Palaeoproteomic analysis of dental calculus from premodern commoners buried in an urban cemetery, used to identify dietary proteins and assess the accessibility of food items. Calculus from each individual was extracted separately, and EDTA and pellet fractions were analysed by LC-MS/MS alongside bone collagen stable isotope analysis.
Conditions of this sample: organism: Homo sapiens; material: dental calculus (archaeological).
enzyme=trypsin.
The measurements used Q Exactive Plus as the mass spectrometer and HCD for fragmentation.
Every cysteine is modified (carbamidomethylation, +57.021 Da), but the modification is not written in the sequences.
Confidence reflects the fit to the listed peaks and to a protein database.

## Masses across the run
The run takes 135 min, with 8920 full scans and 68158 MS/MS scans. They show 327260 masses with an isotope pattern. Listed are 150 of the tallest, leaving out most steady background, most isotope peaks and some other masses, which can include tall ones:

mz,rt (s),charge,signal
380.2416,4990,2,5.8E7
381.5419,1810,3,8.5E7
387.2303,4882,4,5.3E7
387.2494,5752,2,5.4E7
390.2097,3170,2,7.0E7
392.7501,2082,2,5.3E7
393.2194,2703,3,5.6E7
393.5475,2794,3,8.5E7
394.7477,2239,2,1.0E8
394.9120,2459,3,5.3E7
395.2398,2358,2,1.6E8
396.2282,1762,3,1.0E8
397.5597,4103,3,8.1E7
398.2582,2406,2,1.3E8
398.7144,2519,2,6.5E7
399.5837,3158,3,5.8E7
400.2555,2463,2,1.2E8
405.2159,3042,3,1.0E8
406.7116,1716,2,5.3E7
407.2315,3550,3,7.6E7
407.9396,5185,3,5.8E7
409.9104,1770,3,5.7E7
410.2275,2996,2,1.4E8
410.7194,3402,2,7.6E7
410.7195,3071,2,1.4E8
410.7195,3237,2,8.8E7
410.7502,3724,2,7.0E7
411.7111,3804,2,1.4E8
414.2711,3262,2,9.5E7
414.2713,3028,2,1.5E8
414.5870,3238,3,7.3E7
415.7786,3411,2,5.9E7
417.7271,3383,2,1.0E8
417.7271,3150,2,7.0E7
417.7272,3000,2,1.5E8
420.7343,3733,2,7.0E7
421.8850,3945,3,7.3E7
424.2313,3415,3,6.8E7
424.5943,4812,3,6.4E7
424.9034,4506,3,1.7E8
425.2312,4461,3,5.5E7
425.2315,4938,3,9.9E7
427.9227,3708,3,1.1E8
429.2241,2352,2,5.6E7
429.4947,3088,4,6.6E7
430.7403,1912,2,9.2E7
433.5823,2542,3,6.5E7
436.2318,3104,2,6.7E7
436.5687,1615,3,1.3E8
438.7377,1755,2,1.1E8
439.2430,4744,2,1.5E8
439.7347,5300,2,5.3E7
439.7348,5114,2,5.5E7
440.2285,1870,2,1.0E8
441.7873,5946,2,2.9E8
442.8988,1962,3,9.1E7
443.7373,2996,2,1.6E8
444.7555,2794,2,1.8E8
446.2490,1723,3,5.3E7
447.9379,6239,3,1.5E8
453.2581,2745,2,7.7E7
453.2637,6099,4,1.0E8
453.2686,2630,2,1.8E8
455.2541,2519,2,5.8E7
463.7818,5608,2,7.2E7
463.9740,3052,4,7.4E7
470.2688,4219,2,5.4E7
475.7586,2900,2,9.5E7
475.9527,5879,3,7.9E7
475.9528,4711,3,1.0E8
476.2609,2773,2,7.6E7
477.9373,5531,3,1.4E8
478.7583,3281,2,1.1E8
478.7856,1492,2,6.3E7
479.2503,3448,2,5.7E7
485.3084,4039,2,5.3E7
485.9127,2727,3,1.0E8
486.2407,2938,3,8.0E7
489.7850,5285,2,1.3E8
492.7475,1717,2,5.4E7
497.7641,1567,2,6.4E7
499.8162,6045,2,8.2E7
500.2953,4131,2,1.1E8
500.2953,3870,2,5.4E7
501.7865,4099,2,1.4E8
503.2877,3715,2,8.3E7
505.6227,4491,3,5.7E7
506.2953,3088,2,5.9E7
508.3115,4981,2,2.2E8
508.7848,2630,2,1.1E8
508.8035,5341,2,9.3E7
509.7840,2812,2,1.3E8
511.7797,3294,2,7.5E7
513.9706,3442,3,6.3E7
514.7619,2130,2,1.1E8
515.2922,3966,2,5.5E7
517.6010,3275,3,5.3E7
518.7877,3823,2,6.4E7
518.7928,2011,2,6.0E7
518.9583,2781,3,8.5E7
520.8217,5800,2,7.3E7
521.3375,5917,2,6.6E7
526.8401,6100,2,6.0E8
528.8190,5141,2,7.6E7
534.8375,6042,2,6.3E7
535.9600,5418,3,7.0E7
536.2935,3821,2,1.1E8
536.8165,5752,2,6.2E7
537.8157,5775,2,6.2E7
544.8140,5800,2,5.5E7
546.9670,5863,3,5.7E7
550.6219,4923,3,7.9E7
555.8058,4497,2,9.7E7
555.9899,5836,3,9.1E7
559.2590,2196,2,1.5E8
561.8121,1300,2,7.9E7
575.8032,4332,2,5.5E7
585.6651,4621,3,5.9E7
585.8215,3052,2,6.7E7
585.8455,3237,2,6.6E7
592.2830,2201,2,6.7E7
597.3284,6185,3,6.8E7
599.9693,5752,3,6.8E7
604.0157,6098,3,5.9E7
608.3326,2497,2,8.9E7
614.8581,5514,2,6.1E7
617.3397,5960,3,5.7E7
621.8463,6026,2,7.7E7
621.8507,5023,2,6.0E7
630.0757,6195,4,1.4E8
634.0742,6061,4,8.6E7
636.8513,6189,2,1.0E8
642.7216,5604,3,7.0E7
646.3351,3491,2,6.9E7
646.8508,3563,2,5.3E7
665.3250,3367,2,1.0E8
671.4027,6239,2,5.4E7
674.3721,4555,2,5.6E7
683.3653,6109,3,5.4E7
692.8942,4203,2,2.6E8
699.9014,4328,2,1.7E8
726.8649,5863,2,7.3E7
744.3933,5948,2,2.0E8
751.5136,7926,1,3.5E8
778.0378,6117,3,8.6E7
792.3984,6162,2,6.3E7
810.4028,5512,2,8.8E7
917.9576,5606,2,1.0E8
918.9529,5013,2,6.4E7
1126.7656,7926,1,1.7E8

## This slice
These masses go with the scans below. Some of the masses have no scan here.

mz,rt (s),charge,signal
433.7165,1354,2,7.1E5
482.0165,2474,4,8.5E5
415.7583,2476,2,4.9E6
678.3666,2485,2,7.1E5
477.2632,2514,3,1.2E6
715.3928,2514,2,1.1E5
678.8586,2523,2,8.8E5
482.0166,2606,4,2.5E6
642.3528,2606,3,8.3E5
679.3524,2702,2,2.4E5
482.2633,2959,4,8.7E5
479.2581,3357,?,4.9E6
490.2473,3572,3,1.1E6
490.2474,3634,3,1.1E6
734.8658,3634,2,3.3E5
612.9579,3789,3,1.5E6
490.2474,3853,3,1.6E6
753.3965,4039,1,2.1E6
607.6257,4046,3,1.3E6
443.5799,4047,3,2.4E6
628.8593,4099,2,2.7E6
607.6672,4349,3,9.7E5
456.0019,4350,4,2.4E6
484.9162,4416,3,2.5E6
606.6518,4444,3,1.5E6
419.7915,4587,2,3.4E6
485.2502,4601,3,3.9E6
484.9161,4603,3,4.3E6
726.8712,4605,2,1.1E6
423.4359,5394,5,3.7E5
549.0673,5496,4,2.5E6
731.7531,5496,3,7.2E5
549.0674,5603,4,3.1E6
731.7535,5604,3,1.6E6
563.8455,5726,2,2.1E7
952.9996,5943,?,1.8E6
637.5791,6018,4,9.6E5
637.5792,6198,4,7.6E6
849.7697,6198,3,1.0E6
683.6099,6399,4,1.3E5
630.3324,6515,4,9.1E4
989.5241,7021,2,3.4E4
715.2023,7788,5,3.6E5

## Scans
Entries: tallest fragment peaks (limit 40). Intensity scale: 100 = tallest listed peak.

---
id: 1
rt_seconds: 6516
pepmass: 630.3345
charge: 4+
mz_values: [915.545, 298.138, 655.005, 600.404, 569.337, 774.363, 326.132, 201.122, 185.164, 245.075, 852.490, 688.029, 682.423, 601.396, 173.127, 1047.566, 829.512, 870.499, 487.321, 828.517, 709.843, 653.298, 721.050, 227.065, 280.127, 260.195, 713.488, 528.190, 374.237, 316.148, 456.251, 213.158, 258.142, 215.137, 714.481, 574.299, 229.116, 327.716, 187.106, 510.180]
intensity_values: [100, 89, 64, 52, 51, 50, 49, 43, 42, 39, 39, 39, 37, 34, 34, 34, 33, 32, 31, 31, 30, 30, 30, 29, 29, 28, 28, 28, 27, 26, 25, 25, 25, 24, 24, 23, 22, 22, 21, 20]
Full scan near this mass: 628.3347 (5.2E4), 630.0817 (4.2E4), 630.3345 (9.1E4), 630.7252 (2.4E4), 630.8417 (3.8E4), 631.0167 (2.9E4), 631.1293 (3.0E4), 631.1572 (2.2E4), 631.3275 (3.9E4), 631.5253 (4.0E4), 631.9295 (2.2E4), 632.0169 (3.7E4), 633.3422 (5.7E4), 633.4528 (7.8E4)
Matched peaks: y2-NH3+ at 258.142, internal-LSD-H2O at 298.138, internal-LSD at 316.148, b4+ at 456.251, b5+ at 569.337, y10++ at 653.298, b6+ at 682.423, y11++ at 709.843, y12++ at 774.363, b8-H2O+ at 852.490, b8+ at 870.499
What it could be:
1. ALRDILSTVELSDEDREWLQK with an M+2 precursor: 0.90

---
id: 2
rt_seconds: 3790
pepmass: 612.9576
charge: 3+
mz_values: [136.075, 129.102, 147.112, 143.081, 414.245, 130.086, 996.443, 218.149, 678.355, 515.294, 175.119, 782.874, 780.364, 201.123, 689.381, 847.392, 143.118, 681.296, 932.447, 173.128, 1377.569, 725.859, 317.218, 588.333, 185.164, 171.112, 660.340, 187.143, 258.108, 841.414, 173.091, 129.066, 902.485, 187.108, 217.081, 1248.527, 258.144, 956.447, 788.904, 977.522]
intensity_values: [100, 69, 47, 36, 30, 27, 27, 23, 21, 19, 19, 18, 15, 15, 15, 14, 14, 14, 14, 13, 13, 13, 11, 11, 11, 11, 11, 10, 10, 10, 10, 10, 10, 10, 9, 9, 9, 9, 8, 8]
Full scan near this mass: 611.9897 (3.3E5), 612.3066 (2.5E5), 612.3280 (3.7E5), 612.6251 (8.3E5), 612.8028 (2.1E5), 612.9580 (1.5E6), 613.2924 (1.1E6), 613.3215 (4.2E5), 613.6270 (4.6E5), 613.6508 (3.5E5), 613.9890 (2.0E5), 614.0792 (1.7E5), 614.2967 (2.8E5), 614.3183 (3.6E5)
Matched peaks: imm. Y at 136.075, y1+ at 175.119, y4+ at 414.245, y5+ at 515.294, y6-H2O+ at 660.340, y6+ at 678.355, b5+ at 681.296, b6+ at 780.364, y7+ at 841.414, b8-CH4SO+ at 932.447, y8+ at 956.447, b8+ at 996.443
What it could be:
1. M(+15.99)VRDYVTDYYTPAAR: 0.99

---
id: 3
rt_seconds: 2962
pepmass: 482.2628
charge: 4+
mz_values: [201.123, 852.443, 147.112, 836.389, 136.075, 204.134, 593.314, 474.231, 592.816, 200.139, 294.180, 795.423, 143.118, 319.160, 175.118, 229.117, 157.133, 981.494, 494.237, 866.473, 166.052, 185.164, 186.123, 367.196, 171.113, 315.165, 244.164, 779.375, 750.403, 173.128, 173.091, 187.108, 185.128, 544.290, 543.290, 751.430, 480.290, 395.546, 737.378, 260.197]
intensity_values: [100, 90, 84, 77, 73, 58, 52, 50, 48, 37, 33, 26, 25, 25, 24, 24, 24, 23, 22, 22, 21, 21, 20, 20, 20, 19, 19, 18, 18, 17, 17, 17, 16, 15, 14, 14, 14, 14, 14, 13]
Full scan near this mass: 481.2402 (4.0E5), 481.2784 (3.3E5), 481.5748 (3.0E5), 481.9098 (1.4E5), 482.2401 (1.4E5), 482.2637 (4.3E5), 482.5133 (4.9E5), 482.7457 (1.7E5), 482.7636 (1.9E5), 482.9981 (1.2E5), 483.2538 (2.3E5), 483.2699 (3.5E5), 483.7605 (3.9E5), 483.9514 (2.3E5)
Matched peaks: y1+ at 147.112, y2-H2O+ at 186.123, y2-NH3+ at 187.108, a2+ at 201.123, y2+ at 204.134, b2+ at 229.117, internal-AKD at 315.165, y3+ at 319.160, y11+++ at 395.546, y10++ at 544.290, y11++ at 592.816, y11++ iso1 at 593.314
What it could be:
1. N(+0.98)LAKDAKPGDRLLVDDGK: 0.90

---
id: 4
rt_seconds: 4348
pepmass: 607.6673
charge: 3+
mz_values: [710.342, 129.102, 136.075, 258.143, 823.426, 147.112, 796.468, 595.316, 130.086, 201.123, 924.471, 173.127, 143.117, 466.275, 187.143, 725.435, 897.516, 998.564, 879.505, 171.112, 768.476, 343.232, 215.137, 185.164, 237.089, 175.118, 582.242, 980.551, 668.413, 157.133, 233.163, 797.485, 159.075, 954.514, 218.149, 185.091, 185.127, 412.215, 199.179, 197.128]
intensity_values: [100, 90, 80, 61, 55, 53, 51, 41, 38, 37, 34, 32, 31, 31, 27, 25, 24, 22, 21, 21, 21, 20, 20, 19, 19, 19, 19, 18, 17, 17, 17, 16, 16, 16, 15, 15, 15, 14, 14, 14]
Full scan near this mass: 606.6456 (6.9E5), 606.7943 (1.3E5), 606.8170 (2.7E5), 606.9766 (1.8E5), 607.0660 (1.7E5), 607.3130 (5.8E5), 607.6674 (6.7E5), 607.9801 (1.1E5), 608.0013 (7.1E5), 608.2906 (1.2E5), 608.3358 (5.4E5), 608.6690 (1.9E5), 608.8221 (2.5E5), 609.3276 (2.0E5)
Matched peaks: y1-H2O+ at 129.102, y1-NH3+ at 130.086, imm. Y at 136.075, y1+ at 147.112, a2+ at 159.075, internal-TL-CO at 187.143, internal-TL-H2O at 197.128, internal-TL at 215.137, y6++ at 412.215, y3+ at 466.275, y4+ at 595.316, b6+ at 668.413, y5+ at 710.342, b7+ at 725.435, b8+ at 796.468, y6+ at 823.426, b9-H2O+ at 879.505, b9+ at 897.516, y7+ at 924.471, b10-H2O+ at 980.551, b10+ at 998.564
What it could be:
1. GELRLVGATTLDEYRK: 0.99

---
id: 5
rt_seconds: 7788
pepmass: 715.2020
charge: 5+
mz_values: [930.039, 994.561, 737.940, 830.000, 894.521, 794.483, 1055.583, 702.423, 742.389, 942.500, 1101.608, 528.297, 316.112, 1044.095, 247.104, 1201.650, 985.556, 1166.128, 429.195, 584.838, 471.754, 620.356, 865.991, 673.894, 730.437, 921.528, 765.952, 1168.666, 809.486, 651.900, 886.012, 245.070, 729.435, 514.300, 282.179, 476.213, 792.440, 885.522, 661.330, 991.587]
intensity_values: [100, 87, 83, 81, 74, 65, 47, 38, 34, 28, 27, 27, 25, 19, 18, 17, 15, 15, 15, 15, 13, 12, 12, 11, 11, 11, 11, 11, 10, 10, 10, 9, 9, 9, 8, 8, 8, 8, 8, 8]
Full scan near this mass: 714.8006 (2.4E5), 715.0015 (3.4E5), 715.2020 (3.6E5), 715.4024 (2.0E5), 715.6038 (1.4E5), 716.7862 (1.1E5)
Matched peaks: internal-PLA at 282.179, internal-AED at 316.112, internal-IAED at 429.195, b9++ at 471.754, b4+ at 476.213, b10++ at 528.297, b11++ at 584.838, b12++ at 620.356, y11++ at 651.900, b6+ at 661.330, y12++ at 702.423, y13++ at 737.940, b14++ at 742.389, y14++ at 794.483, y15++ at 830.000, y16-H2O++ at 885.522, y16-NH3++ at 886.012, y16++ at 894.521, y17-NH3++ at 921.528, y17++ at 930.039, b9+ at 942.500, y18-H2O++ at 985.556, b10-CH4SO+ at 991.587, y18++ at 994.561, y19++ at 1044.095, b10+ at 1055.583, y20++ at 1101.608, y21++ at 1166.128, b11+ at 1168.666, y22++ at 1201.650
What it could be:
1. VM(+15.99)QTGKPLAIIAEDVEAEALATLVVNRIRGTFK with an M+2 precursor: 0.99

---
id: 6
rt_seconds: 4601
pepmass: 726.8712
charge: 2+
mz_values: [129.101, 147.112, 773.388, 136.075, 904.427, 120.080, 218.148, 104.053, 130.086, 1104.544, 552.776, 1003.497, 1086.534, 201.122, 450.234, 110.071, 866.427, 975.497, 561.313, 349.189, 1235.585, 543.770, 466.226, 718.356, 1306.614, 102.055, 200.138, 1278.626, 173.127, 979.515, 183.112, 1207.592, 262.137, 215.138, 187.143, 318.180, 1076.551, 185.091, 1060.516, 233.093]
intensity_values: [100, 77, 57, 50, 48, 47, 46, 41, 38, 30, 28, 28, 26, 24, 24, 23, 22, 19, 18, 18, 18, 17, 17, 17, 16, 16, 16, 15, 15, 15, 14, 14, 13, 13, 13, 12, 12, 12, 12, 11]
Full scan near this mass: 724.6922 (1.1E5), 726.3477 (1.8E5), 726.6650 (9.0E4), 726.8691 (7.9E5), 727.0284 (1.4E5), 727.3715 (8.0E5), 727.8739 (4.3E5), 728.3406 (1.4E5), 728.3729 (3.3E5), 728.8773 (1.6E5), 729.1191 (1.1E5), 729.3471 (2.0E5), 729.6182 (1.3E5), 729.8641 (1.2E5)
Matched peaks: imm. M at 104.053, imm. F at 120.080, y1-H2O+ at 129.101, y1-NH3+ at 130.086, y1+ at 147.112, y2-H2O+ at 200.138, y2-NH3+ at 201.122, y2+ at 218.148, internal-TM at 233.093, y3+ at 349.189, y4+ at 450.234, b10-H2O++ at 543.770, b10++ at 552.776, b5+ at 561.313, precursor-NH3++ at 718.356, b7+ at 773.388, b8+ at 904.427, a9+ at 975.497, b9+ at 1003.497, a10+ at 1076.551, b10-H2O+ at 1086.534, b10+ at 1104.544, a11+ at 1207.592, b11+ at 1235.585, a12+ at 1278.626, b12+ at 1306.614
What it could be:
1. RFGVTPDMVTMAK: 0.99

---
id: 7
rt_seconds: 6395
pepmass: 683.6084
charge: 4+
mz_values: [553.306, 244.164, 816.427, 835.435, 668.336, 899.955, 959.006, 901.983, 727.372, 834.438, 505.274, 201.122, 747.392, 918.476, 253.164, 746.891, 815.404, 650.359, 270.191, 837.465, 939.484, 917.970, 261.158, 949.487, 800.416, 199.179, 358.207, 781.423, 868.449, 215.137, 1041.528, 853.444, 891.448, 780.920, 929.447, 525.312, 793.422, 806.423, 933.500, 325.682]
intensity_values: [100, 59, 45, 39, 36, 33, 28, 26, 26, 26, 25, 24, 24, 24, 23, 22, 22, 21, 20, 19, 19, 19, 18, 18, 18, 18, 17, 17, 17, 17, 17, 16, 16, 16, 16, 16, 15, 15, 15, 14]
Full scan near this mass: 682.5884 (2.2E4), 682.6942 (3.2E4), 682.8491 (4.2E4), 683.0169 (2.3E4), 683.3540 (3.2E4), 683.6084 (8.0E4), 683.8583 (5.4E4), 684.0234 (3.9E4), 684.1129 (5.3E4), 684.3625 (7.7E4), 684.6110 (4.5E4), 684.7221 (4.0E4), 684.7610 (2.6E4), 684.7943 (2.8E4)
Matched peaks: internal-TL at 215.137, y2+ at 244.164, b2-NH3+ at 253.164, b2+ at 270.191, b6++ at 325.682, y3+ at 358.207, y4+ at 505.274, a5+ at 525.312, b5+ at 553.306, b6+ at 650.359, y5+ at 668.336, b15++ at 780.920, b15++ iso1 at 781.423, y6+ at 815.404, b8-H2O+ at 816.427, b8+ at 834.438, y14++ at 835.435, b16++ at 837.465, y15-NH3++ at 891.448, y15++ at 899.955, b17++ at 901.983, y7+ at 929.447, y16++ at 949.487, b18++ at 959.006, y18++ at 1041.528
What it could be:
1. IRPGEPPSVEAGRTLLENFYFNPK: 0.99

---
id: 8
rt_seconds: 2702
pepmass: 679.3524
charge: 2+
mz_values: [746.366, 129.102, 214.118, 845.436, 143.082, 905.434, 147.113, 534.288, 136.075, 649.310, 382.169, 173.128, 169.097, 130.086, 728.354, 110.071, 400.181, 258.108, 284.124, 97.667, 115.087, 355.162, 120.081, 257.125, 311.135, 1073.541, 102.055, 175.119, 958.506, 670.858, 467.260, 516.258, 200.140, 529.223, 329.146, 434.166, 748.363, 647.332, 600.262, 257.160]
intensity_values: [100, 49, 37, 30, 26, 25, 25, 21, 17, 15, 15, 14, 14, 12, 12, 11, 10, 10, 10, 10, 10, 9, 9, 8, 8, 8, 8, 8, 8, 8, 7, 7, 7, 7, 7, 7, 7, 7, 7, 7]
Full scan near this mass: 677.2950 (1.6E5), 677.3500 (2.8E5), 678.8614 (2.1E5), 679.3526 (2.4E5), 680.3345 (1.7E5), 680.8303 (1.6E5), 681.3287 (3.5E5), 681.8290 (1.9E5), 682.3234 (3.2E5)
Matched peaks: a2+ at 115.087, y1-H2O+ at 129.102, y1-NH3+ at 130.086, b2+ at 143.082, y1+ at 147.113, y2-H2O+ at 200.140, b3+ at 214.118, internal-AAN(+0.98) at 258.108, internal-AAAN(+0.98) at 329.146, b5-H2O+ at 382.169, b5+ at 400.181, internal-PN(+0.98)STGA at 529.223, y6+ at 534.288, y7+ at 649.310, y8-H2O+ at 728.354, y8+ at 746.366, y9+ at 845.436, y10+ at 958.506, y11+ at 1073.541
What it could be:
1. AAAAN(+0.98)IVPN(+0.98)STGAAK: 0.99

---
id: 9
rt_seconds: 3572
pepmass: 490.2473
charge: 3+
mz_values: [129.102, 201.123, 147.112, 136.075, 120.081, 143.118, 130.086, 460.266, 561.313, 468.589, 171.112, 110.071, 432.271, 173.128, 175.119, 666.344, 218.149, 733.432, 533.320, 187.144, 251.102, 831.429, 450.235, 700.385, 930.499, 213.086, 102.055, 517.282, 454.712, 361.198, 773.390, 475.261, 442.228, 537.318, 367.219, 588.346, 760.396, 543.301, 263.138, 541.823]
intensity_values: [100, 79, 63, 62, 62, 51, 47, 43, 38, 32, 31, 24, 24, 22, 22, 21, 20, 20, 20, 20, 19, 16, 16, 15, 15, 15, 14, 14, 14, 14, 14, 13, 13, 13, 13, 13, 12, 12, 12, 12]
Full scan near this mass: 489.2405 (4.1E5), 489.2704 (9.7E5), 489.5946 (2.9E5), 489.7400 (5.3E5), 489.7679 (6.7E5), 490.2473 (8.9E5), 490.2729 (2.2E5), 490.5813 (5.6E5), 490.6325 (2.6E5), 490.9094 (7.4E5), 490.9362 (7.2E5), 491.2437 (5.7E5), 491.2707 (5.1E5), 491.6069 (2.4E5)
Compared with scan 6, the neutral mass is about 15.99 Da heavier. Recurring here: scan 6's b5+, b7+, y1+, y2+ and y4+.
Matched peaks: imm. F at 120.081, y1-H2O+ at 129.102, y1-NH3+ at 130.086, y1+ at 147.112, y2-NH3+ at 201.123, y2+ at 218.149, b3+ at 361.198, a4+ at 432.271, y4+ at 450.235, y8++ at 454.712, b4+ at 460.266, a5+ at 533.320, b5-H2O+ at 543.301, b5+ at 561.313, b7+ at 773.390
What it could be:
1. RFGVTPDM(+15.99)VTMAK: 0.98

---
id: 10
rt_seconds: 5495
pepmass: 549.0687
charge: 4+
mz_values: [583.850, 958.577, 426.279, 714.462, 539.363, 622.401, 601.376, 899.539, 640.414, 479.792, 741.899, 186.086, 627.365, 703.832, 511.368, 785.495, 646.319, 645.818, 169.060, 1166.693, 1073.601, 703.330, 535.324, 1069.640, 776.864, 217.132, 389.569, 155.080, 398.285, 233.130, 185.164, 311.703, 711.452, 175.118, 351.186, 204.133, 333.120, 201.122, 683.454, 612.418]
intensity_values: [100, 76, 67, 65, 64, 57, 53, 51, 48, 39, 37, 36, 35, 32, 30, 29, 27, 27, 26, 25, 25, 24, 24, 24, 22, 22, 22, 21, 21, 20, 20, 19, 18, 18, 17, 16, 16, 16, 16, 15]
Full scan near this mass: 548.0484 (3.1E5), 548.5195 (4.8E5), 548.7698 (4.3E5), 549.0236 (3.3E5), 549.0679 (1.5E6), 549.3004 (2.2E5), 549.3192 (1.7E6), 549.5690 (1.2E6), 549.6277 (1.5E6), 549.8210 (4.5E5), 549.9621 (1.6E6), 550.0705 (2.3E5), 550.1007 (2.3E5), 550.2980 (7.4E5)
Matched peaks: internal-PG at 155.080, y2+ at 204.133, b6-H2O++ at 311.703, y12+++ at 389.569, a4+ at 398.285, b4+ at 426.279, a5+ at 511.368, y11++ at 535.324, b5+ at 539.363, y12++ at 583.850, a6+ at 612.418, b6-H2O+ at 622.401, y13++ at 627.365, b6+ at 640.414, a7+ at 683.454, b7+ at 711.452, y7+ at 714.462, y16++ at 741.899, y8+ at 785.495, y9+ at 899.539, y11+ at 1069.640, y12+ at 1166.693
What it could be:
1. RIGVLTAGGDSPGLNAAIRGLGK: 0.99
Probable co-eluting peptide: GQM(+15.99)LQDPFLNALRK (3+), giving b2+ at 186.086, b3+ at 333.120, y5+ at 601.376, y8+ at 958.577, y9+ at 1073.601

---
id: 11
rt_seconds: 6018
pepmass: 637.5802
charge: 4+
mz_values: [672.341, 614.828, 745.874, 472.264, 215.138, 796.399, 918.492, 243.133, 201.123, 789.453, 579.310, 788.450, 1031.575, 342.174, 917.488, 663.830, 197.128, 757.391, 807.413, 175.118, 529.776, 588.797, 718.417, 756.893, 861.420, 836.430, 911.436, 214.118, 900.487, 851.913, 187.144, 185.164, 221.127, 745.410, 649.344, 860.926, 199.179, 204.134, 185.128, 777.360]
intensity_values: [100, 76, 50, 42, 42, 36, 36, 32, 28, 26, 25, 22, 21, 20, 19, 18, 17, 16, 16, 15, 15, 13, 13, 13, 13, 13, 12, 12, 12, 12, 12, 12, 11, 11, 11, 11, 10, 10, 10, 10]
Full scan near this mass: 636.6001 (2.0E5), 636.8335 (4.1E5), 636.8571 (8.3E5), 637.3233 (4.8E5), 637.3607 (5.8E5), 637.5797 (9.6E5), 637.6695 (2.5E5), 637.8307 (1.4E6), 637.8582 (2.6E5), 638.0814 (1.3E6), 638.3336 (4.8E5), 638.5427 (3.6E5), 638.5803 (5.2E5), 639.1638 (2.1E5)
Matched peaks: y1+ at 175.118, internal-LA at 185.128, internal-TL-CO at 187.144, internal-TL-H2O at 197.128, b2+ at 214.118, internal-TL at 215.138, b3+ at 342.174, y8++ at 472.264, y9++ at 529.776, y10++ at 579.310, y11++ at 614.828, y12-NH3++ at 663.830, y12++ at 672.341, y13++ at 745.874, y14++ at 796.399, y15-H2O++ at 851.913, y15++ at 860.926, y16++ at 911.436
What it could be:
1. VNQIGTLTETFDAVDLAHRAGYR: 0.99

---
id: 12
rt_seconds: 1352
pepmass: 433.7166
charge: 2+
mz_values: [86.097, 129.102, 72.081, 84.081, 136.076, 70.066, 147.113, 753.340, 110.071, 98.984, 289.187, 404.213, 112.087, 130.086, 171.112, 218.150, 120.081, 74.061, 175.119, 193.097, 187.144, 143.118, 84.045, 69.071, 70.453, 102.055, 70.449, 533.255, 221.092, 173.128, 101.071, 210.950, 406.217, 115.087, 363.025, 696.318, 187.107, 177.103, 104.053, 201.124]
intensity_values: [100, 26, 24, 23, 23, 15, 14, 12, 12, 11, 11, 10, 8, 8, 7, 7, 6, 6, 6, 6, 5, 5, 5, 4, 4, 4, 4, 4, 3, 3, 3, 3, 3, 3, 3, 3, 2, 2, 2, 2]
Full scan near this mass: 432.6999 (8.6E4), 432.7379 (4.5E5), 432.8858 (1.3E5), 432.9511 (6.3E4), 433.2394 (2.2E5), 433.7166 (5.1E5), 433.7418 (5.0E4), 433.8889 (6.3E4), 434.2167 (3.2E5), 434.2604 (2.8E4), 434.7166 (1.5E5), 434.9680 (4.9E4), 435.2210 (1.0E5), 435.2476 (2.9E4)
Matched peaks: imm. E-H2O at 84.045, imm. K-NH3 at 84.081, imm. L/I at 86.097, imm. E at 102.055, y1-H2O+ at 129.102, y1-NH3+ at 130.086, imm. Y at 136.076, a2+ at 143.118, y1+ at 147.113, b2+ at 171.112, internal-GY-CO at 193.097, y2-NH3+ at 201.124, y2+ at 218.150, internal-GY at 221.092, y3+ at 289.187, y4+ at 404.213, y5+ at 533.255, y6+ at 696.318, y7+ at 753.340
What it could be:
1. IGYEN(+0.98)AAK: 0.99

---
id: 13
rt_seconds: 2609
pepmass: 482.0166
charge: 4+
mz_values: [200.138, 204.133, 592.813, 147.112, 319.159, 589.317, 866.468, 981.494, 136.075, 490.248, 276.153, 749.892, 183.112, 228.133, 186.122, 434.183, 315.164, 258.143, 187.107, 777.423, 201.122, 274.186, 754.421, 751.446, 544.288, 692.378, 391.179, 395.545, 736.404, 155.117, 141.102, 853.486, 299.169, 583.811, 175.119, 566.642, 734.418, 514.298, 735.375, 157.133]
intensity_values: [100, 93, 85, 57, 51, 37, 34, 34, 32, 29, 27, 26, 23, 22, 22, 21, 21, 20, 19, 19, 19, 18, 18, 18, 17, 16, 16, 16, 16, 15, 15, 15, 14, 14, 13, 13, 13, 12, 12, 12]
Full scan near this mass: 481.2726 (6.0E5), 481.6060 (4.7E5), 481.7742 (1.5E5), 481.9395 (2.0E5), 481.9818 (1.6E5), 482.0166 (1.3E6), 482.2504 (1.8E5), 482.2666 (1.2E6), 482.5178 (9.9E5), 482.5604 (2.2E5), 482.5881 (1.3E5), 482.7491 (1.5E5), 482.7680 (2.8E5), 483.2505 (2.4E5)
Against scan 3, this peptide measures about 0.98 Da lighter. Recurring here: scan 3's y1+, y2+, y3+, y10++, y11++ and y11+++. Shifted by that mass: that scan's b2+ to 228.133.
Matched peaks: y1+ at 147.112, y2-H2O+ at 186.122, y2-NH3+ at 187.107, a2+ at 200.138, y2+ at 204.133, b2+ at 228.133, b3+ at 299.169, internal-AKD at 315.164, y3+ at 319.159, y11+++ at 395.545, y4+ at 434.183, y10++ at 544.288, y16+++ at 566.642, b11++ at 583.811, y11++ at 592.813, y13++ at 692.378, y14++ at 749.892
What it could be:
1. NLAKDAKPGDRLLVDDGK: 0.99

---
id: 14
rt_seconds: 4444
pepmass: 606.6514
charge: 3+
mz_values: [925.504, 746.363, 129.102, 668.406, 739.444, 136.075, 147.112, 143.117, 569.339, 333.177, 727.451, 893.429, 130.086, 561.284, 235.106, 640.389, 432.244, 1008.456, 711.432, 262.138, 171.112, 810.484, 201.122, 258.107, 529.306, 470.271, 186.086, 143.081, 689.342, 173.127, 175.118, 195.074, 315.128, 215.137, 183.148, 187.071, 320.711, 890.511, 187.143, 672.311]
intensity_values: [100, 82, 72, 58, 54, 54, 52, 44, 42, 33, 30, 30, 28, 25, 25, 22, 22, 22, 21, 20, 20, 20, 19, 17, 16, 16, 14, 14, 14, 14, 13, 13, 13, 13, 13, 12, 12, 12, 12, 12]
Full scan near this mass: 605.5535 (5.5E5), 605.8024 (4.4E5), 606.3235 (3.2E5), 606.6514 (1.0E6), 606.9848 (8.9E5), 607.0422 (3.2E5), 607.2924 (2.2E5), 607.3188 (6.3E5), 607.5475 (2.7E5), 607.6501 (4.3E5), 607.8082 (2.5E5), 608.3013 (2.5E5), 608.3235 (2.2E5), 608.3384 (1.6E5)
Matched peaks: y1-H2O+ at 129.102, y1-NH3+ at 130.086, internal-AA at 143.081, internal-VA-CO at 143.117, y1+ at 147.112, internal-VA at 171.112, internal-GQ at 186.086, internal-AD at 187.071, internal-QE at 258.107, y2+ at 262.138, internal-GQE at 315.128, y3+ at 333.177, y4+ at 432.244, b4+ at 470.271, y5+ at 561.284, b5+ at 569.339, b6+ at 668.406, y6-NH3+ at 672.311, y6+ at 689.342, b7+ at 739.444, y7+ at 746.363, b8+ at 810.484, y8+ at 893.429, b9+ at 925.504, y9+ at 1008.456
What it could be:
1. VVRDVVAADFGQEVADK: 0.99

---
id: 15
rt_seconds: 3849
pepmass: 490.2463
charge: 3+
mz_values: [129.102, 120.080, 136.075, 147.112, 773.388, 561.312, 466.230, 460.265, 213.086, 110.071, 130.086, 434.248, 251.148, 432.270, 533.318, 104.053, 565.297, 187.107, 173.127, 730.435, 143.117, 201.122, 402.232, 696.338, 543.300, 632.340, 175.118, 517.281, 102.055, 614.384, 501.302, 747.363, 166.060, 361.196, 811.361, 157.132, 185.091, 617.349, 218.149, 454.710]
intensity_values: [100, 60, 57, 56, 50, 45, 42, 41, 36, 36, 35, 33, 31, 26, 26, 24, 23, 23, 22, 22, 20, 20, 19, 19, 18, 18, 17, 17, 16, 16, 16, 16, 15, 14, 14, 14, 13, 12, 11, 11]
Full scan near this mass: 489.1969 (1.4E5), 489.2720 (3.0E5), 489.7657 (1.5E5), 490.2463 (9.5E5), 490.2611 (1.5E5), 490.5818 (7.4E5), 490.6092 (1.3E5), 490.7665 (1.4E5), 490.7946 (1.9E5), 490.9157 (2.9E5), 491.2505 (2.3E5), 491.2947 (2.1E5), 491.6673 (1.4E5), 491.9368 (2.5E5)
Same precursor as scan 9, but 5 min later. A modification may sit on another residue here, which would move the fragments between the two sites. Recurring here: that scan's b3+, b4+, b5+, b7+, y1+, y2+ and y8++.
Matched peaks: imm. M at 104.053, imm. F at 120.080, y1-H2O+ at 129.102, y1-NH3+ at 130.086, y1+ at 147.112, internal-PD-CO at 185.091, y2-NH3+ at 201.122, internal-PD at 213.086, y2+ at 218.149, b3+ at 361.196, y4-CH4SO+ at 402.232, a4+ at 432.270, y8++ at 454.710, b4+ at 460.265, y4+ at 466.230, y5-CH4SO+ at 501.302, a5+ at 533.318, b5-H2O+ at 543.300, b5+ at 561.312, y5+ at 565.297, y6-CH4SO+ at 632.340, y6+ at 696.338, y7-CH4SO+ at 747.363, b7+ at 773.388, y7+ at 811.361
What it could be:
1. RFGVTPDMVTM(+15.99)AK: 0.99

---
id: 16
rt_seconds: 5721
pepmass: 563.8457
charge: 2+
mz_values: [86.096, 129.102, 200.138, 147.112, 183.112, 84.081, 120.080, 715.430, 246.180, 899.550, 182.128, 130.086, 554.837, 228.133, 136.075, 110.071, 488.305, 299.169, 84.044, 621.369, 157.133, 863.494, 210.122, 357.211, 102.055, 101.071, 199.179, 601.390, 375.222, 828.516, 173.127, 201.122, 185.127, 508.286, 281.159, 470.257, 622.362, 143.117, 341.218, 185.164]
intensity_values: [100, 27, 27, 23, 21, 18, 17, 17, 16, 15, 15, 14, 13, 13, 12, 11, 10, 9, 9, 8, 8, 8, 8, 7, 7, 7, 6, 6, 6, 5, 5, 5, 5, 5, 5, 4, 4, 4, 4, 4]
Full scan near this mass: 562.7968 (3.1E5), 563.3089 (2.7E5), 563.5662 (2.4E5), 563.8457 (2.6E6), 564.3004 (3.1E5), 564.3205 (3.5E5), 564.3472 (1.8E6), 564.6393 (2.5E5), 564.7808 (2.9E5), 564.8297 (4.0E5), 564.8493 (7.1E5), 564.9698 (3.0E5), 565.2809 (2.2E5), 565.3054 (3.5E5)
Matched peaks: imm. E-H2O at 84.044, imm. K-NH3 at 84.081, imm. L/I at 86.096, a1+ at 101.071, imm. E at 102.055, y1-H2O+ at 129.102, y1-NH3+ at 130.086, y1+ at 147.112, internal-AL-CO at 157.133, internal-AL at 185.127, a2+ at 200.138, b2-H2O+ at 210.122, b2+ at 228.133, y2+ at 246.180, b3-H2O+ at 281.159, b3+ at 299.169, internal-LNI at 341.218, y3-H2O+ at 357.211, y3+ at 375.222, internal-NILE at 470.257, y4+ at 488.305, b5-H2O+ at 508.286, precursor-H2O++ at 554.837, y5+ at 601.390, b6-H2O+ at 621.369, y6+ at 715.430, y7+ at 828.516, b8-H2O+ at 863.494, y8+ at 899.550
What it could be:
1. QVALNILEVK: 0.99

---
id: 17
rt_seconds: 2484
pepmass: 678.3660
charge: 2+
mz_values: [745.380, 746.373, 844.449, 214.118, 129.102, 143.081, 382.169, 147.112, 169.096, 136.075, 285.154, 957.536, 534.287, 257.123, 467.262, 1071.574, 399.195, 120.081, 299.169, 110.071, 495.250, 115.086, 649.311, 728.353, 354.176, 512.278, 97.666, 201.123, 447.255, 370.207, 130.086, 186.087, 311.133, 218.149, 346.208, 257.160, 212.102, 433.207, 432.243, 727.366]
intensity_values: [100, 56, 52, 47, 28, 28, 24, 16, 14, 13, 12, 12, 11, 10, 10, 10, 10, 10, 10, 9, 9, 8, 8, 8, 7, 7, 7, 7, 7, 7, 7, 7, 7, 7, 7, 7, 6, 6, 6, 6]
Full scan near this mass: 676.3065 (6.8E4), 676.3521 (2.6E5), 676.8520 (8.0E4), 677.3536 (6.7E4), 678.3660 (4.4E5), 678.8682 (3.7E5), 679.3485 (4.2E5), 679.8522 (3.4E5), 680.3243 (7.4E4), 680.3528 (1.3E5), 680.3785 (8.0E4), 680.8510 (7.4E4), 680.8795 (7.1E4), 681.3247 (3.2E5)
Relative to scan 8, this peptide measures about 1.97 Da lighter. Shared peaks include that scan's b2+, b3+, y1+ and y6+. Moved by the same mass: scan 8's y11+ to 1071.574.
Matched peaks: a2+ at 115.086, y1-H2O+ at 129.102, y1-NH3+ at 130.086, b2+ at 143.081, y1+ at 147.112, internal-AN at 186.087, y2-NH3+ at 201.123, internal-PN at 212.102, b3+ at 214.118, y2+ at 218.149, internal-AAN at 257.123, a4+ at 257.160, b4+ at 285.154, internal-ANI at 299.169, y4+ at 346.208, internal-AANI at 370.207, b5-NH3+ at 382.169, b5+ at 399.195, y5+ at 447.255, b6-NH3+ at 495.250, b6+ at 512.278, y6+ at 534.287, y8-H2O+ at 727.366, y8-NH3+ at 728.353, y8+ at 745.380, y9+ at 844.449, y10+ at 957.536, y11+ at 1071.574
What it could be:
1. AAAANIVPNSTGAAK: 0.99

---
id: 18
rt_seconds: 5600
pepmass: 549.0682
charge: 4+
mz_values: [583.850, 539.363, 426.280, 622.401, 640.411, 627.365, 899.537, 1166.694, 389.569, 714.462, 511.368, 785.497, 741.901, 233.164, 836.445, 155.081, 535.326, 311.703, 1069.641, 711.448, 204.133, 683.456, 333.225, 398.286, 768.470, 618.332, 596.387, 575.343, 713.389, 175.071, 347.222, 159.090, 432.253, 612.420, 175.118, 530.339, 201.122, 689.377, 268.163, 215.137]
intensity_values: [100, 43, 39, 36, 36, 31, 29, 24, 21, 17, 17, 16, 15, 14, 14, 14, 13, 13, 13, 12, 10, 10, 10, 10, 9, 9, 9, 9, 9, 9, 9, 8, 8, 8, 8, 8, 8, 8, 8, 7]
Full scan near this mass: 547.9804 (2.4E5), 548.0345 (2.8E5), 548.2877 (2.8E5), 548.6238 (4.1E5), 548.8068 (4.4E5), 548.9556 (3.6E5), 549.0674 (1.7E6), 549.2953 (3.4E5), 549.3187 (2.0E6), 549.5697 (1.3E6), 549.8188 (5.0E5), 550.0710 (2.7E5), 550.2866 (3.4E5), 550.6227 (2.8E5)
The same precursor as scan 10, but 2 min later. The peaks in common include scan 10's y9+, y11+, y11++, y12+, y12++, y12+++, y13++ and y16++.
Matched peaks: internal-PG at 155.081, y2+ at 204.133, internal-LT at 215.137, internal-PGL at 268.163, b6-H2O++ at 311.703, b7-H2O++ at 347.222, y12+++ at 389.569, a4+ at 398.286, b4+ at 426.280, a5+ at 511.368, y5+ at 530.339, y11++ at 535.326, b5+ at 539.363, y12-NH3++ at 575.343, y12++ at 583.850, a6+ at 612.420, b6-H2O+ at 622.401, y13++ at 627.365, b6+ at 640.411, a7+ at 683.456, b7+ at 711.448, y15++ at 713.389, y7+ at 714.462, y16++ at 741.901, b8+ at 768.470, y8+ at 785.497, y9+ at 899.537, y11+ at 1069.641, y12+ at 1166.694
What it could be:
1. RIGVLTAGGDSPGLNAAIRGLGK: 0.99

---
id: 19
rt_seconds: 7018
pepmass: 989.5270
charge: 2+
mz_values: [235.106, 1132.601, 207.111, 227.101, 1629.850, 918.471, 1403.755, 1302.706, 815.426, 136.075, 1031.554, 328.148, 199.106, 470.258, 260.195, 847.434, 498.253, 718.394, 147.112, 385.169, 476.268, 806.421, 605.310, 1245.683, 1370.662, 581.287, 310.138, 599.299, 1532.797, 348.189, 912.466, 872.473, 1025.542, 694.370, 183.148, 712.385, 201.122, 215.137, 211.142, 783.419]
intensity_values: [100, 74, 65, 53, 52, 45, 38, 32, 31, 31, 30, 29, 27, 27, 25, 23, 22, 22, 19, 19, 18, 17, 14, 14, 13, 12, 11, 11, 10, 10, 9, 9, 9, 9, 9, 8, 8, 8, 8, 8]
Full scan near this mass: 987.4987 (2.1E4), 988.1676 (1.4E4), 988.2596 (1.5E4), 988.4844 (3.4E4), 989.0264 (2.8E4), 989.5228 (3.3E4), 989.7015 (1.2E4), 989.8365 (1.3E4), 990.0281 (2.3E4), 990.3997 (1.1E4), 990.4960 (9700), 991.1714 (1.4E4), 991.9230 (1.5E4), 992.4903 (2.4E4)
Matched peaks: imm. Y at 136.075, y1+ at 147.112, internal-LP-CO at 183.148, internal-PE-CO at 199.106, a2+ at 207.111, internal-LP at 211.142, internal-IT at 215.137, internal-PE at 227.101, b2+ at 235.106, y2+ at 260.195, internal-PET-H2O at 310.138, internal-PET at 328.148, b3+ at 348.189, internal-PETG at 385.169, y4+ at 476.268, internal-PETGI at 498.253, internal-PETGIT at 599.299, y5+ at 605.310, y6+ at 718.394, y15-H2O++ at 806.421, y15++ at 815.426, y7+ at 847.434, y8+ at 918.471, y9+ at 1031.554, y10+ at 1132.601, y11+ at 1245.683, y12+ at 1302.706, y13+ at 1403.755, y14+ at 1532.797, y15+ at 1629.850
What it could be:
1. AYLPETGITLAELETDIK with an M+1 precursor: 0.99

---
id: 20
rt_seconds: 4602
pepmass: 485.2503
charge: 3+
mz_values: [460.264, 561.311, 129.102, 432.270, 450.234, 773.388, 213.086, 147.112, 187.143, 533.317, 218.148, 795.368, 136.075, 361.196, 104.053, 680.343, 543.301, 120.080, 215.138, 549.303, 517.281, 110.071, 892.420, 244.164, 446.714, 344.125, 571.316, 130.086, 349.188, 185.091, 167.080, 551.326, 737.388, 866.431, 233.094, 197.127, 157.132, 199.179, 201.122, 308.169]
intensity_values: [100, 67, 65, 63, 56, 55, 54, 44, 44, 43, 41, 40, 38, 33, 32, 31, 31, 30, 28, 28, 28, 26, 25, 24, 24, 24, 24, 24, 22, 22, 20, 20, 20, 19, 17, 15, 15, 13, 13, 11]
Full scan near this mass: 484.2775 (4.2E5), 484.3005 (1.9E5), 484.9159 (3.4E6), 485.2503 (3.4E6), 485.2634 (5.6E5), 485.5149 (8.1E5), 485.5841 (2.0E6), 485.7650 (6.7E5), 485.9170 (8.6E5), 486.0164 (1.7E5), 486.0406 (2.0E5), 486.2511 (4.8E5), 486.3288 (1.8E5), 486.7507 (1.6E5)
Matched peaks: imm. M at 104.053, imm. F at 120.080, y1-H2O+ at 129.102, y1-NH3+ at 130.086, y1+ at 147.112, internal-PD-CO at 185.091, y2-NH3+ at 201.122, internal-PD at 213.086, y2+ at 218.148, internal-TM at 233.094, internal-PDM at 344.125, y3+ at 349.188, b3+ at 361.196, a4+ at 432.270, y8++ at 446.714, y4+ at 450.234, b4+ at 460.264, a5+ at 533.317, b5-H2O+ at 543.301, y5+ at 549.303, b5+ at 561.311, y6+ at 680.343, b7+ at 773.388, y7+ at 795.368, y8+ at 892.420
What it could be:
1. RFGVTPDMVTMAK with an M+1 precursor: 0.99

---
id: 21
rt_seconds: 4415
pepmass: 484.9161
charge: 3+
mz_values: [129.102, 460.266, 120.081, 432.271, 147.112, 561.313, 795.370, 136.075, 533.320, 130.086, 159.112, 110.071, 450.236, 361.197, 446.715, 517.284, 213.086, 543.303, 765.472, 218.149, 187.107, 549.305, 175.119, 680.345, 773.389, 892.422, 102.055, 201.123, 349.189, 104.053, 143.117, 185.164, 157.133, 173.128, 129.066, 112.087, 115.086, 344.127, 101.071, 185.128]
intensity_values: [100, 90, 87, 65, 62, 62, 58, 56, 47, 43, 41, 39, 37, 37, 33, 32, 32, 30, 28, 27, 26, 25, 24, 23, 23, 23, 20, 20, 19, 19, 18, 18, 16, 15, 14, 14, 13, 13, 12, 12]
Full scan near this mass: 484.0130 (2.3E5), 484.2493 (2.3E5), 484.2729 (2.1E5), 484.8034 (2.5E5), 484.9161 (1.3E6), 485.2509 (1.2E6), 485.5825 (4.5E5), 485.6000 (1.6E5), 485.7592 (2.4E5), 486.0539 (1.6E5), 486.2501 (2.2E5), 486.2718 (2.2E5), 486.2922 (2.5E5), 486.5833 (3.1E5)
The same neutral mass as scan 6, at another charge, but 3 min earlier. Recurring here: that scan's b5+, b7+, y1+, y2+, y3+ and y4+.
Matched peaks: imm. M at 104.053, imm. R-NH3 at 112.087, imm. F at 120.081, y1-H2O+ at 129.102, y1-NH3+ at 130.086, y1+ at 147.112, y2-NH3+ at 201.123, internal-PD at 213.086, y2+ at 218.149, internal-PDM at 344.127, y3+ at 349.189, b3+ at 361.197, a4+ at 432.271, y8++ at 446.715, y4+ at 450.236, b4+ at 460.266, a5+ at 533.320, b5-H2O+ at 543.303, y5+ at 549.305, b5+ at 561.313, y6+ at 680.345, b7+ at 773.389, y7+ at 795.370, y8+ at 892.422
What it could be:
1. RFGVTPDMVTMAK: 0.99

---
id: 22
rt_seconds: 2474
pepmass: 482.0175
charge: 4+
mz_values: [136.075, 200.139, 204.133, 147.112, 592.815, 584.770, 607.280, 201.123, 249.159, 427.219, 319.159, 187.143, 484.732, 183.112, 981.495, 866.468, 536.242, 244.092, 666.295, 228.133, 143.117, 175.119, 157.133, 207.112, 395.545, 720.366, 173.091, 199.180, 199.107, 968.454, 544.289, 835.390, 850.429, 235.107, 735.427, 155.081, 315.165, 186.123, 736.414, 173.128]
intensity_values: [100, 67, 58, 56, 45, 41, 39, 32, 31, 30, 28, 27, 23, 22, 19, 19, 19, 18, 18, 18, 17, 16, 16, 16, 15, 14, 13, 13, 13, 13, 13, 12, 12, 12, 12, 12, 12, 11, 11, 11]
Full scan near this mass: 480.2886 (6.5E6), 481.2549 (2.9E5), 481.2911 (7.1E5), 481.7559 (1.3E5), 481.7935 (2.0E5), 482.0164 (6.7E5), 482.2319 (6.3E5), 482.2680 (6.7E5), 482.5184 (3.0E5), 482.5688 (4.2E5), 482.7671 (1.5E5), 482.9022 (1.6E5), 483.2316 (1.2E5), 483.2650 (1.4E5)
The same precursor as scan 13, but 2 min earlier. The peaks in common include that scan's b2+, y1+, y2+, y3+, y10++, y11++ and y11+++.
Matched peaks: y1+ at 147.112, y2-H2O+ at 186.123, a2+ at 200.139, y2+ at 204.133, b2+ at 228.133, internal-AKD at 315.165, y3+ at 319.159, y11+++ at 395.545, y10++ at 544.289, y11++ at 592.815
What it could be:
1. NLAKDAKPGDRLLVDDGK: 0.90

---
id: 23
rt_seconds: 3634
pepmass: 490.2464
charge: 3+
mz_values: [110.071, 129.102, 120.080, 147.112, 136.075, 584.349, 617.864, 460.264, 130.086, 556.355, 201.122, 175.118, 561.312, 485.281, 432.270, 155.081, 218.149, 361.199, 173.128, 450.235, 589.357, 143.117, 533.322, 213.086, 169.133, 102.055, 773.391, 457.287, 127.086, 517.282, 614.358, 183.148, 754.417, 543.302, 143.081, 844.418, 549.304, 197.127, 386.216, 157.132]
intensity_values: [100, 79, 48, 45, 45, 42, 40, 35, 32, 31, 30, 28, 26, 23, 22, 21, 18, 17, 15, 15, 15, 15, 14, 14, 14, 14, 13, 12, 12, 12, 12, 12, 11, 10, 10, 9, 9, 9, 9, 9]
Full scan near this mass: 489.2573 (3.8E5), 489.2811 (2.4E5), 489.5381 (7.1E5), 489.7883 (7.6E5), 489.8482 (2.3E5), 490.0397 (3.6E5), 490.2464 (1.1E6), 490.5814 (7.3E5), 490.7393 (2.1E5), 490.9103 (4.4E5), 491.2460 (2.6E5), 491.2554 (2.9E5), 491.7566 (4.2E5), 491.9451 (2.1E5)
Same precursor as scan 15, but 4 min earlier. A modification may sit on another residue here, which would move the fragments between the two sites. Recurring here: scan 15's b3+, b4+, b5+, b7+, y1+ and y2+.
Matched peaks: imm. F at 120.080, y1-H2O+ at 129.102, y1-NH3+ at 130.086, y1+ at 147.112, y2-NH3+ at 201.122, y2+ at 218.149, b3+ at 361.199, a4+ at 432.270, y4+ at 450.235, b4+ at 460.264, b5-H2O+ at 543.302, y5+ at 549.304, b5+ at 561.312, b7+ at 773.391, y8-CH4SO+ at 844.418
What it could be:
1. RFGVTPDM(+15.99)VTMAK: 0.99

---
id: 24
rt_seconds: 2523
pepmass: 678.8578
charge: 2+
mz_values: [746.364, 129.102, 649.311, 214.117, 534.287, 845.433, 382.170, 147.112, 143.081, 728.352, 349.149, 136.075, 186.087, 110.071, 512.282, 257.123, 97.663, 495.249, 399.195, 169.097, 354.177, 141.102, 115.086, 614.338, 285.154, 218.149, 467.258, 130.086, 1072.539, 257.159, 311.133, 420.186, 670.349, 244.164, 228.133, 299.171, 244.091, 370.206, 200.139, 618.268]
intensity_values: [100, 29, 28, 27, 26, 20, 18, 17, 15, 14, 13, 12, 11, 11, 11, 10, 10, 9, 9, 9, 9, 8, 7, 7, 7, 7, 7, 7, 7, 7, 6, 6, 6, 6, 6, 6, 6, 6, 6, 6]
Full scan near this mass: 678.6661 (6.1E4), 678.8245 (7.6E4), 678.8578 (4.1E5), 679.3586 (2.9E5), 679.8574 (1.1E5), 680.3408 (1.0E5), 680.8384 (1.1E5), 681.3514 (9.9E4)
Compared with scan 8, the neutral mass is about 0.99 Da lighter. Recurring here: scan 8's b2+, b3+, y1+, y6+, y7+, y8+ and y9+. Shifted by that mass: scan 8's b5+ to 399.195.
Matched peaks: a2+ at 115.086, y1-H2O+ at 129.102, y1-NH3+ at 130.086, b2+ at 143.081, y1+ at 147.112, internal-AN at 186.087, y2-H2O+ at 200.139, b3+ at 214.117, y2+ at 218.149, internal-NI at 228.133, internal-AAN at 257.123, a4+ at 257.159, b4+ at 285.154, internal-ANI at 299.171, internal-AANI at 370.206, b5-NH3+ at 382.170, b5+ at 399.195, b6-NH3+ at 495.249, b6+ at 512.282, y6+ at 534.287, y7+ at 649.311, precursor-NH3++ at 670.349, y8-H2O+ at 728.352, y8+ at 746.364, y9+ at 845.433
What it could be:
1. AAAANIVPN(+0.98)STGAAK: 0.99

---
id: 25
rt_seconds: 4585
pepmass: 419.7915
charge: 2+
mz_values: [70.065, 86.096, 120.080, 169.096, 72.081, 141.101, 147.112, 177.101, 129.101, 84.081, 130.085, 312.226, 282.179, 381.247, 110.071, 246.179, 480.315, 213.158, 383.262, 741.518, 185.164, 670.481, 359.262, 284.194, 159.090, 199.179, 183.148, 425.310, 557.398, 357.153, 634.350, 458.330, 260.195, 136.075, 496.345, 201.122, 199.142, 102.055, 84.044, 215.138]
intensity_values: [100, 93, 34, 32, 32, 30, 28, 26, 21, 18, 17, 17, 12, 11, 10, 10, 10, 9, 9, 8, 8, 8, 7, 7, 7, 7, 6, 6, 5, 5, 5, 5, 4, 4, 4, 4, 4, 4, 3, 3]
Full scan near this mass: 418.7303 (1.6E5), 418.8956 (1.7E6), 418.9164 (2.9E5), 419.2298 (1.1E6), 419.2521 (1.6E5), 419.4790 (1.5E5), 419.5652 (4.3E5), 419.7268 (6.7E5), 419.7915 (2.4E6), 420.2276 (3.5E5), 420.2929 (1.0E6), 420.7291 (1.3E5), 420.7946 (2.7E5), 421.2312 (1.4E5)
Matched peaks: imm. P at 70.065, imm. V at 72.081, imm. K-NH3 at 84.081, imm. L/I at 86.096, y1-H2O+ at 129.101, y1-NH3+ at 130.085, a2+ at 141.101, y1+ at 147.112, b2+ at 169.096, internal-IV-CO at 185.164, internal-VV at 199.142, internal-IV at 213.158, y2+ at 246.179, b3+ at 282.179, internal-AIV at 284.194, internal-IVV at 312.226, y3+ at 359.262, b4+ at 381.247, internal-AIVV at 383.262, internal-IVVL at 425.310, y4+ at 458.330, b5+ at 480.315, y5+ at 557.398, y6+ at 670.481, y7+ at 741.518
What it could be:
1. PAIVVLVK: 0.99

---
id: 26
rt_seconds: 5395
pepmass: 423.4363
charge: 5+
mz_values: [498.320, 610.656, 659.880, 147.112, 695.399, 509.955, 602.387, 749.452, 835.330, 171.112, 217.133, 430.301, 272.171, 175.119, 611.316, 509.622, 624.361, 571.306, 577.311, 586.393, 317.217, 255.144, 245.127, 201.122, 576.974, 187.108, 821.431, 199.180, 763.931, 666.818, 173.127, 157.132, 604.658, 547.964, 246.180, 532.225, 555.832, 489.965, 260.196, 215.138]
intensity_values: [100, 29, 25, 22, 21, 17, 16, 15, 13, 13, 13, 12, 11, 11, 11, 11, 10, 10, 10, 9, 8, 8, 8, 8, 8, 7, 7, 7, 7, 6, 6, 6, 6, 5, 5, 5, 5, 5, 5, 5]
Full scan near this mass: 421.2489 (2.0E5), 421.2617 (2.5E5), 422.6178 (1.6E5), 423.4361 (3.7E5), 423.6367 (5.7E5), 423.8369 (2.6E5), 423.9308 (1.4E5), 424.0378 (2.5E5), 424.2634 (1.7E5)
Matched peaks: b2+ at 171.112, y1+ at 175.119, internal-IT at 215.138, y2-NH3+ at 255.144, y2+ at 272.171, y8++ at 498.320, y13+++ at 509.622, y13+++ iso1 at 509.955, y14+++ at 547.964, y9++ at 555.832, b16+++ at 576.974, b16+++ iso1 at 577.311, y16+++ at 610.656, y10++ at 624.361, y11++ at 659.880, y12++ at 695.399, y13++ at 763.931
What it could be:
1. IGITSDHAAHDLRIDLIPR: 0.99

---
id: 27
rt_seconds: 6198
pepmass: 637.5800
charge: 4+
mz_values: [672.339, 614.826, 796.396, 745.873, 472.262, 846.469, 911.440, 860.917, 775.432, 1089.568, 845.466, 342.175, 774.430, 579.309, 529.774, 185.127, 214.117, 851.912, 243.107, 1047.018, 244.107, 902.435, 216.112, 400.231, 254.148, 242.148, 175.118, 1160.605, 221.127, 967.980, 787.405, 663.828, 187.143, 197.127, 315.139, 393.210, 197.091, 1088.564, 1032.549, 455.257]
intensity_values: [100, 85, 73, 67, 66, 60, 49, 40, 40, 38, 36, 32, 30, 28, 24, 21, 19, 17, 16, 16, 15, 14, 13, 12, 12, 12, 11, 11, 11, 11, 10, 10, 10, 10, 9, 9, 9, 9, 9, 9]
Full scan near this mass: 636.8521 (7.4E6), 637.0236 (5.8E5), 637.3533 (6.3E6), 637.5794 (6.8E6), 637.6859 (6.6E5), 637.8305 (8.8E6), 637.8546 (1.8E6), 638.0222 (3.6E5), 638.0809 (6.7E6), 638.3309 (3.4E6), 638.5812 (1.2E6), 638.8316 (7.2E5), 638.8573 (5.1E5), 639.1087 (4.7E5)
Same precursor as scan 11, but 3 min later. Shared peaks include scan 11's y9++, y10++, y11++, y12++, y13++, y14++, y15++ and y16++.
Matched peaks: y1+ at 175.118, b2-NH3+ at 197.091, b2+ at 214.117, internal-NQ at 243.107, b3+ at 342.175, b4+ at 455.257, y8++ at 472.262, y9++ at 529.774, y10++ at 579.309, y11++ at 614.826, y12-NH3++ at 663.828, y12++ at 672.339, y13++ at 745.873, y14++ at 796.396, y15-H2O++ at 851.912, y15++ at 860.917, y16-H2O++ at 902.435, y16++ at 911.440, y17++ at 967.980, y19++ at 1047.018
What it could be:
1. VNQIGTLTETFDAVDLAHRAGYR: 0.99
Probable co-eluting peptide: LAGWAGDLASLAK (2+), giving b2+ at 185.127, b3+ at 242.148, y8+ at 774.430, y9+ at 845.466, y11+ at 1088.564

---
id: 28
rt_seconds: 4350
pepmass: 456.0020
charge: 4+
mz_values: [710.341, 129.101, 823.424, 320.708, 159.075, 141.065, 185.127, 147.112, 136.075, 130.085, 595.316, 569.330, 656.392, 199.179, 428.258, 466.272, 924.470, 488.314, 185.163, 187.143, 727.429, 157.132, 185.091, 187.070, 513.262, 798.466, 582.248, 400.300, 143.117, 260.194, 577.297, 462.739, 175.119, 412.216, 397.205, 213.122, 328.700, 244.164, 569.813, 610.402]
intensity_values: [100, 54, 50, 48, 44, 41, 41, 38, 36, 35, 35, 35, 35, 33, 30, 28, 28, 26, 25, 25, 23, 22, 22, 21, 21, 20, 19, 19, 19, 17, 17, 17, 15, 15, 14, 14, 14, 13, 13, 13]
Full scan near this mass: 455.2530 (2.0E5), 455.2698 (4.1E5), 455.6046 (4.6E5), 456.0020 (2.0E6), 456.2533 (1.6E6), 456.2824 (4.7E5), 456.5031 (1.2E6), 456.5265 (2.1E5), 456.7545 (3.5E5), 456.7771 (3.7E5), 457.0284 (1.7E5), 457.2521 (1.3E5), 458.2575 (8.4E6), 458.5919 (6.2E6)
The same neutral mass as scan 4, in a different charge state and at about the same time. The peaks in common include scan 4's y1+, y3+, y4+, y5+, y6+, y6++ and y7+.
Matched peaks: y1-H2O+ at 129.101, y1-NH3+ at 130.085, imm. Y at 136.075, y1+ at 147.112, a2+ at 159.075, b2+ at 187.070, y6++ at 412.216, y7++ at 462.739, y3+ at 466.272, y8++ at 513.262, y10++ at 577.297, y4+ at 595.316, y5+ at 710.341, y6+ at 823.424, y7+ at 924.470
What it could be:
1. GELRLVGATTLDEYRK: 0.99

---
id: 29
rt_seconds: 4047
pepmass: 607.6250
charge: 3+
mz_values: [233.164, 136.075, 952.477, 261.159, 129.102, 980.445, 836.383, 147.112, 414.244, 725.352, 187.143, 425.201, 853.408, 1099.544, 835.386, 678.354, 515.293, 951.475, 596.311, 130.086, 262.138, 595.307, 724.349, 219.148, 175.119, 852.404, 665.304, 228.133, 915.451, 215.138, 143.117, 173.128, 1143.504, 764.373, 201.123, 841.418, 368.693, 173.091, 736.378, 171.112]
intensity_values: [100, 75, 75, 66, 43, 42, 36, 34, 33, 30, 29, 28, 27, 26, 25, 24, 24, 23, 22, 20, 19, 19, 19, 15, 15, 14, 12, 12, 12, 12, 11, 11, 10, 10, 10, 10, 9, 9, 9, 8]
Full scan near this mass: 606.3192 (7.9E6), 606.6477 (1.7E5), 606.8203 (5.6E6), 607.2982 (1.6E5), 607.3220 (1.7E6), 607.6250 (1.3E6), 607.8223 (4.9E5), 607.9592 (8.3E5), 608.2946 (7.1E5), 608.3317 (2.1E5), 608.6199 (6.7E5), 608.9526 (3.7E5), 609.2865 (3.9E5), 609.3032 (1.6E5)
Compared with scan 2, this peptide measures about 16.00 Da lighter. Recurring here: that scan's y1+, y4+, y5+, y6+ and y7+. Moved by the same mass: scan 2's b5+ to 665.304, b6+ to 764.373, b8+ to 980.445.
Matched peaks: imm. Y at 136.075, y1+ at 175.119, y4+ at 414.244, y5+ at 515.293, b5+ at 665.304, y6+ at 678.354, a6+ at 736.378, b6+ at 764.373, y7+ at 841.418, b8+ at 980.445, b9+ at 1143.504
What it could be:
1. MVRDYVTDYYTPAAR: 0.99

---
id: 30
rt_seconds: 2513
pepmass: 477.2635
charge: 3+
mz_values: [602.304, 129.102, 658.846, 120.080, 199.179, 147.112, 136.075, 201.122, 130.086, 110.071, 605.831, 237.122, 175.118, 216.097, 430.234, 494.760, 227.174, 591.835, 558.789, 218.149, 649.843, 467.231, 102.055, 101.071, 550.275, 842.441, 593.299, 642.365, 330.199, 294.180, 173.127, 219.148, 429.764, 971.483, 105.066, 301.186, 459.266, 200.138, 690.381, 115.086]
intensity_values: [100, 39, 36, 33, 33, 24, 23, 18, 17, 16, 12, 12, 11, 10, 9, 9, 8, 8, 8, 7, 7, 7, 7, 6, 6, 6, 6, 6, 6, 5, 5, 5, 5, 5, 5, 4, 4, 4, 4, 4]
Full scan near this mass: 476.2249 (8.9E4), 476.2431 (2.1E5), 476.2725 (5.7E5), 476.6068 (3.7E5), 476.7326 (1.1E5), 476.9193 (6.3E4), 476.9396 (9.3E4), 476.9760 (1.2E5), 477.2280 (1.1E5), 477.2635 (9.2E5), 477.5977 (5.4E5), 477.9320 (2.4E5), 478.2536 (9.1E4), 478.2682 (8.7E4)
Matched peaks: imm. Q at 101.071, imm. E at 102.055, internal-LS-CO at 173.127, y1+ at 175.118, a2+ at 199.179, internal-LS at 201.122, internal-SQ at 216.097, b2+ at 227.174, y5++ at 330.199, y7++ at 430.234, y8++ at 494.760, y9-NH3++ at 550.275, y9++ at 558.789, y10-H2O++ at 593.299, y10++ at 602.304, y5-NH3+ at 642.365, y11-H2O++ at 649.843, y11++ at 658.846, y7-NH3+ at 842.441, y8-NH3+ at 971.483
What it could be:
1. ILSQEAESLRQR: 0.99

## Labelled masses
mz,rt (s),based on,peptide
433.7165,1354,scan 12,IGYEN(+0.98)AAK
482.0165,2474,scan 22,NLAKDAKPGDRLLVDDGK
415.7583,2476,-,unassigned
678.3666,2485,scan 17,AAAANIVPNSTGAAK
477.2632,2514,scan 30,ILSQEAESLRQR
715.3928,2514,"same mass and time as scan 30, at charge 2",ILSQEAESLRQR
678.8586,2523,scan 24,AAAANIVPN(+0.98)STGAAK
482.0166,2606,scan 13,NLAKDAKPGDRLLVDDGK
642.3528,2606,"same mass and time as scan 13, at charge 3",NLAKDAKPGDRLLVDDGK
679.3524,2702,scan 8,AAAAN(+0.98)IVPN(+0.98)STGAAK
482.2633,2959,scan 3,N(+0.98)LAKDAKPGDRLLVDDGK
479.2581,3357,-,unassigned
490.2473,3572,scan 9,RFGVTPDM(+15.99)VTMAK
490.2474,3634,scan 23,RFGVTPDM(+15.99)VTMAK
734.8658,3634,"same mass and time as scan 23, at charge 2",RFGVTPDM(+15.99)VTMAK
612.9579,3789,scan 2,M(+15.99)VRDYVTDYYTPAAR
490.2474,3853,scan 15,RFGVTPDMVTM(+15.99)AK
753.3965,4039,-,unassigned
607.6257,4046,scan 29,MVRDYVTDYYTPAAR
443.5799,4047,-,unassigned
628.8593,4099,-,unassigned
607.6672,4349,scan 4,GELRLVGATTLDEYRK
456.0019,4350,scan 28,GELRLVGATTLDEYRK
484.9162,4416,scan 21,RFGVTPDMVTMAK
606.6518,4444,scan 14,VVRDVVAADFGQEVADK
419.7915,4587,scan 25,PAIVVLVK
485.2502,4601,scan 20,RFGVTPDMVTMAK with an M+1 precursor
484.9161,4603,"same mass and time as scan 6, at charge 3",RFGVTPDMVTMAK
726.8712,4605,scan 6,RFGVTPDMVTMAK
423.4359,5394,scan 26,IGITSDHAAHDLRIDLIPR
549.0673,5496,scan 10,RIGVLTAGGDSPGLNAAIRGLGK
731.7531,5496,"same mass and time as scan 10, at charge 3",RIGVLTAGGDSPGLNAAIRGLGK
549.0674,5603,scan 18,RIGVLTAGGDSPGLNAAIRGLGK
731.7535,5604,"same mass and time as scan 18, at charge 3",RIGVLTAGGDSPGLNAAIRGLGK
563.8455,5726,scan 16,QVALNILEVK
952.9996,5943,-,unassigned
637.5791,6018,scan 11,VNQIGTLTETFDAVDLAHRAGYR
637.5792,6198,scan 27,VNQIGTLTETFDAVDLAHRAGYR
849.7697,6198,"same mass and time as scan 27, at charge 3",VNQIGTLTETFDAVDLAHRAGYR
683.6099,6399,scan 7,IRPGEPPSVEAGRTLLENFYFNPK
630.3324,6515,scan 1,ALRDILSTVELSDEDREWLQK with an M+2 precursor
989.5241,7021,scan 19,AYLPETGITLAELETDIK with an M+1 precursor
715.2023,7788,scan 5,VM(+15.99)QTGKPLAIIAEDVEAEALATLVVNRIRGTFK with an M+2 precursor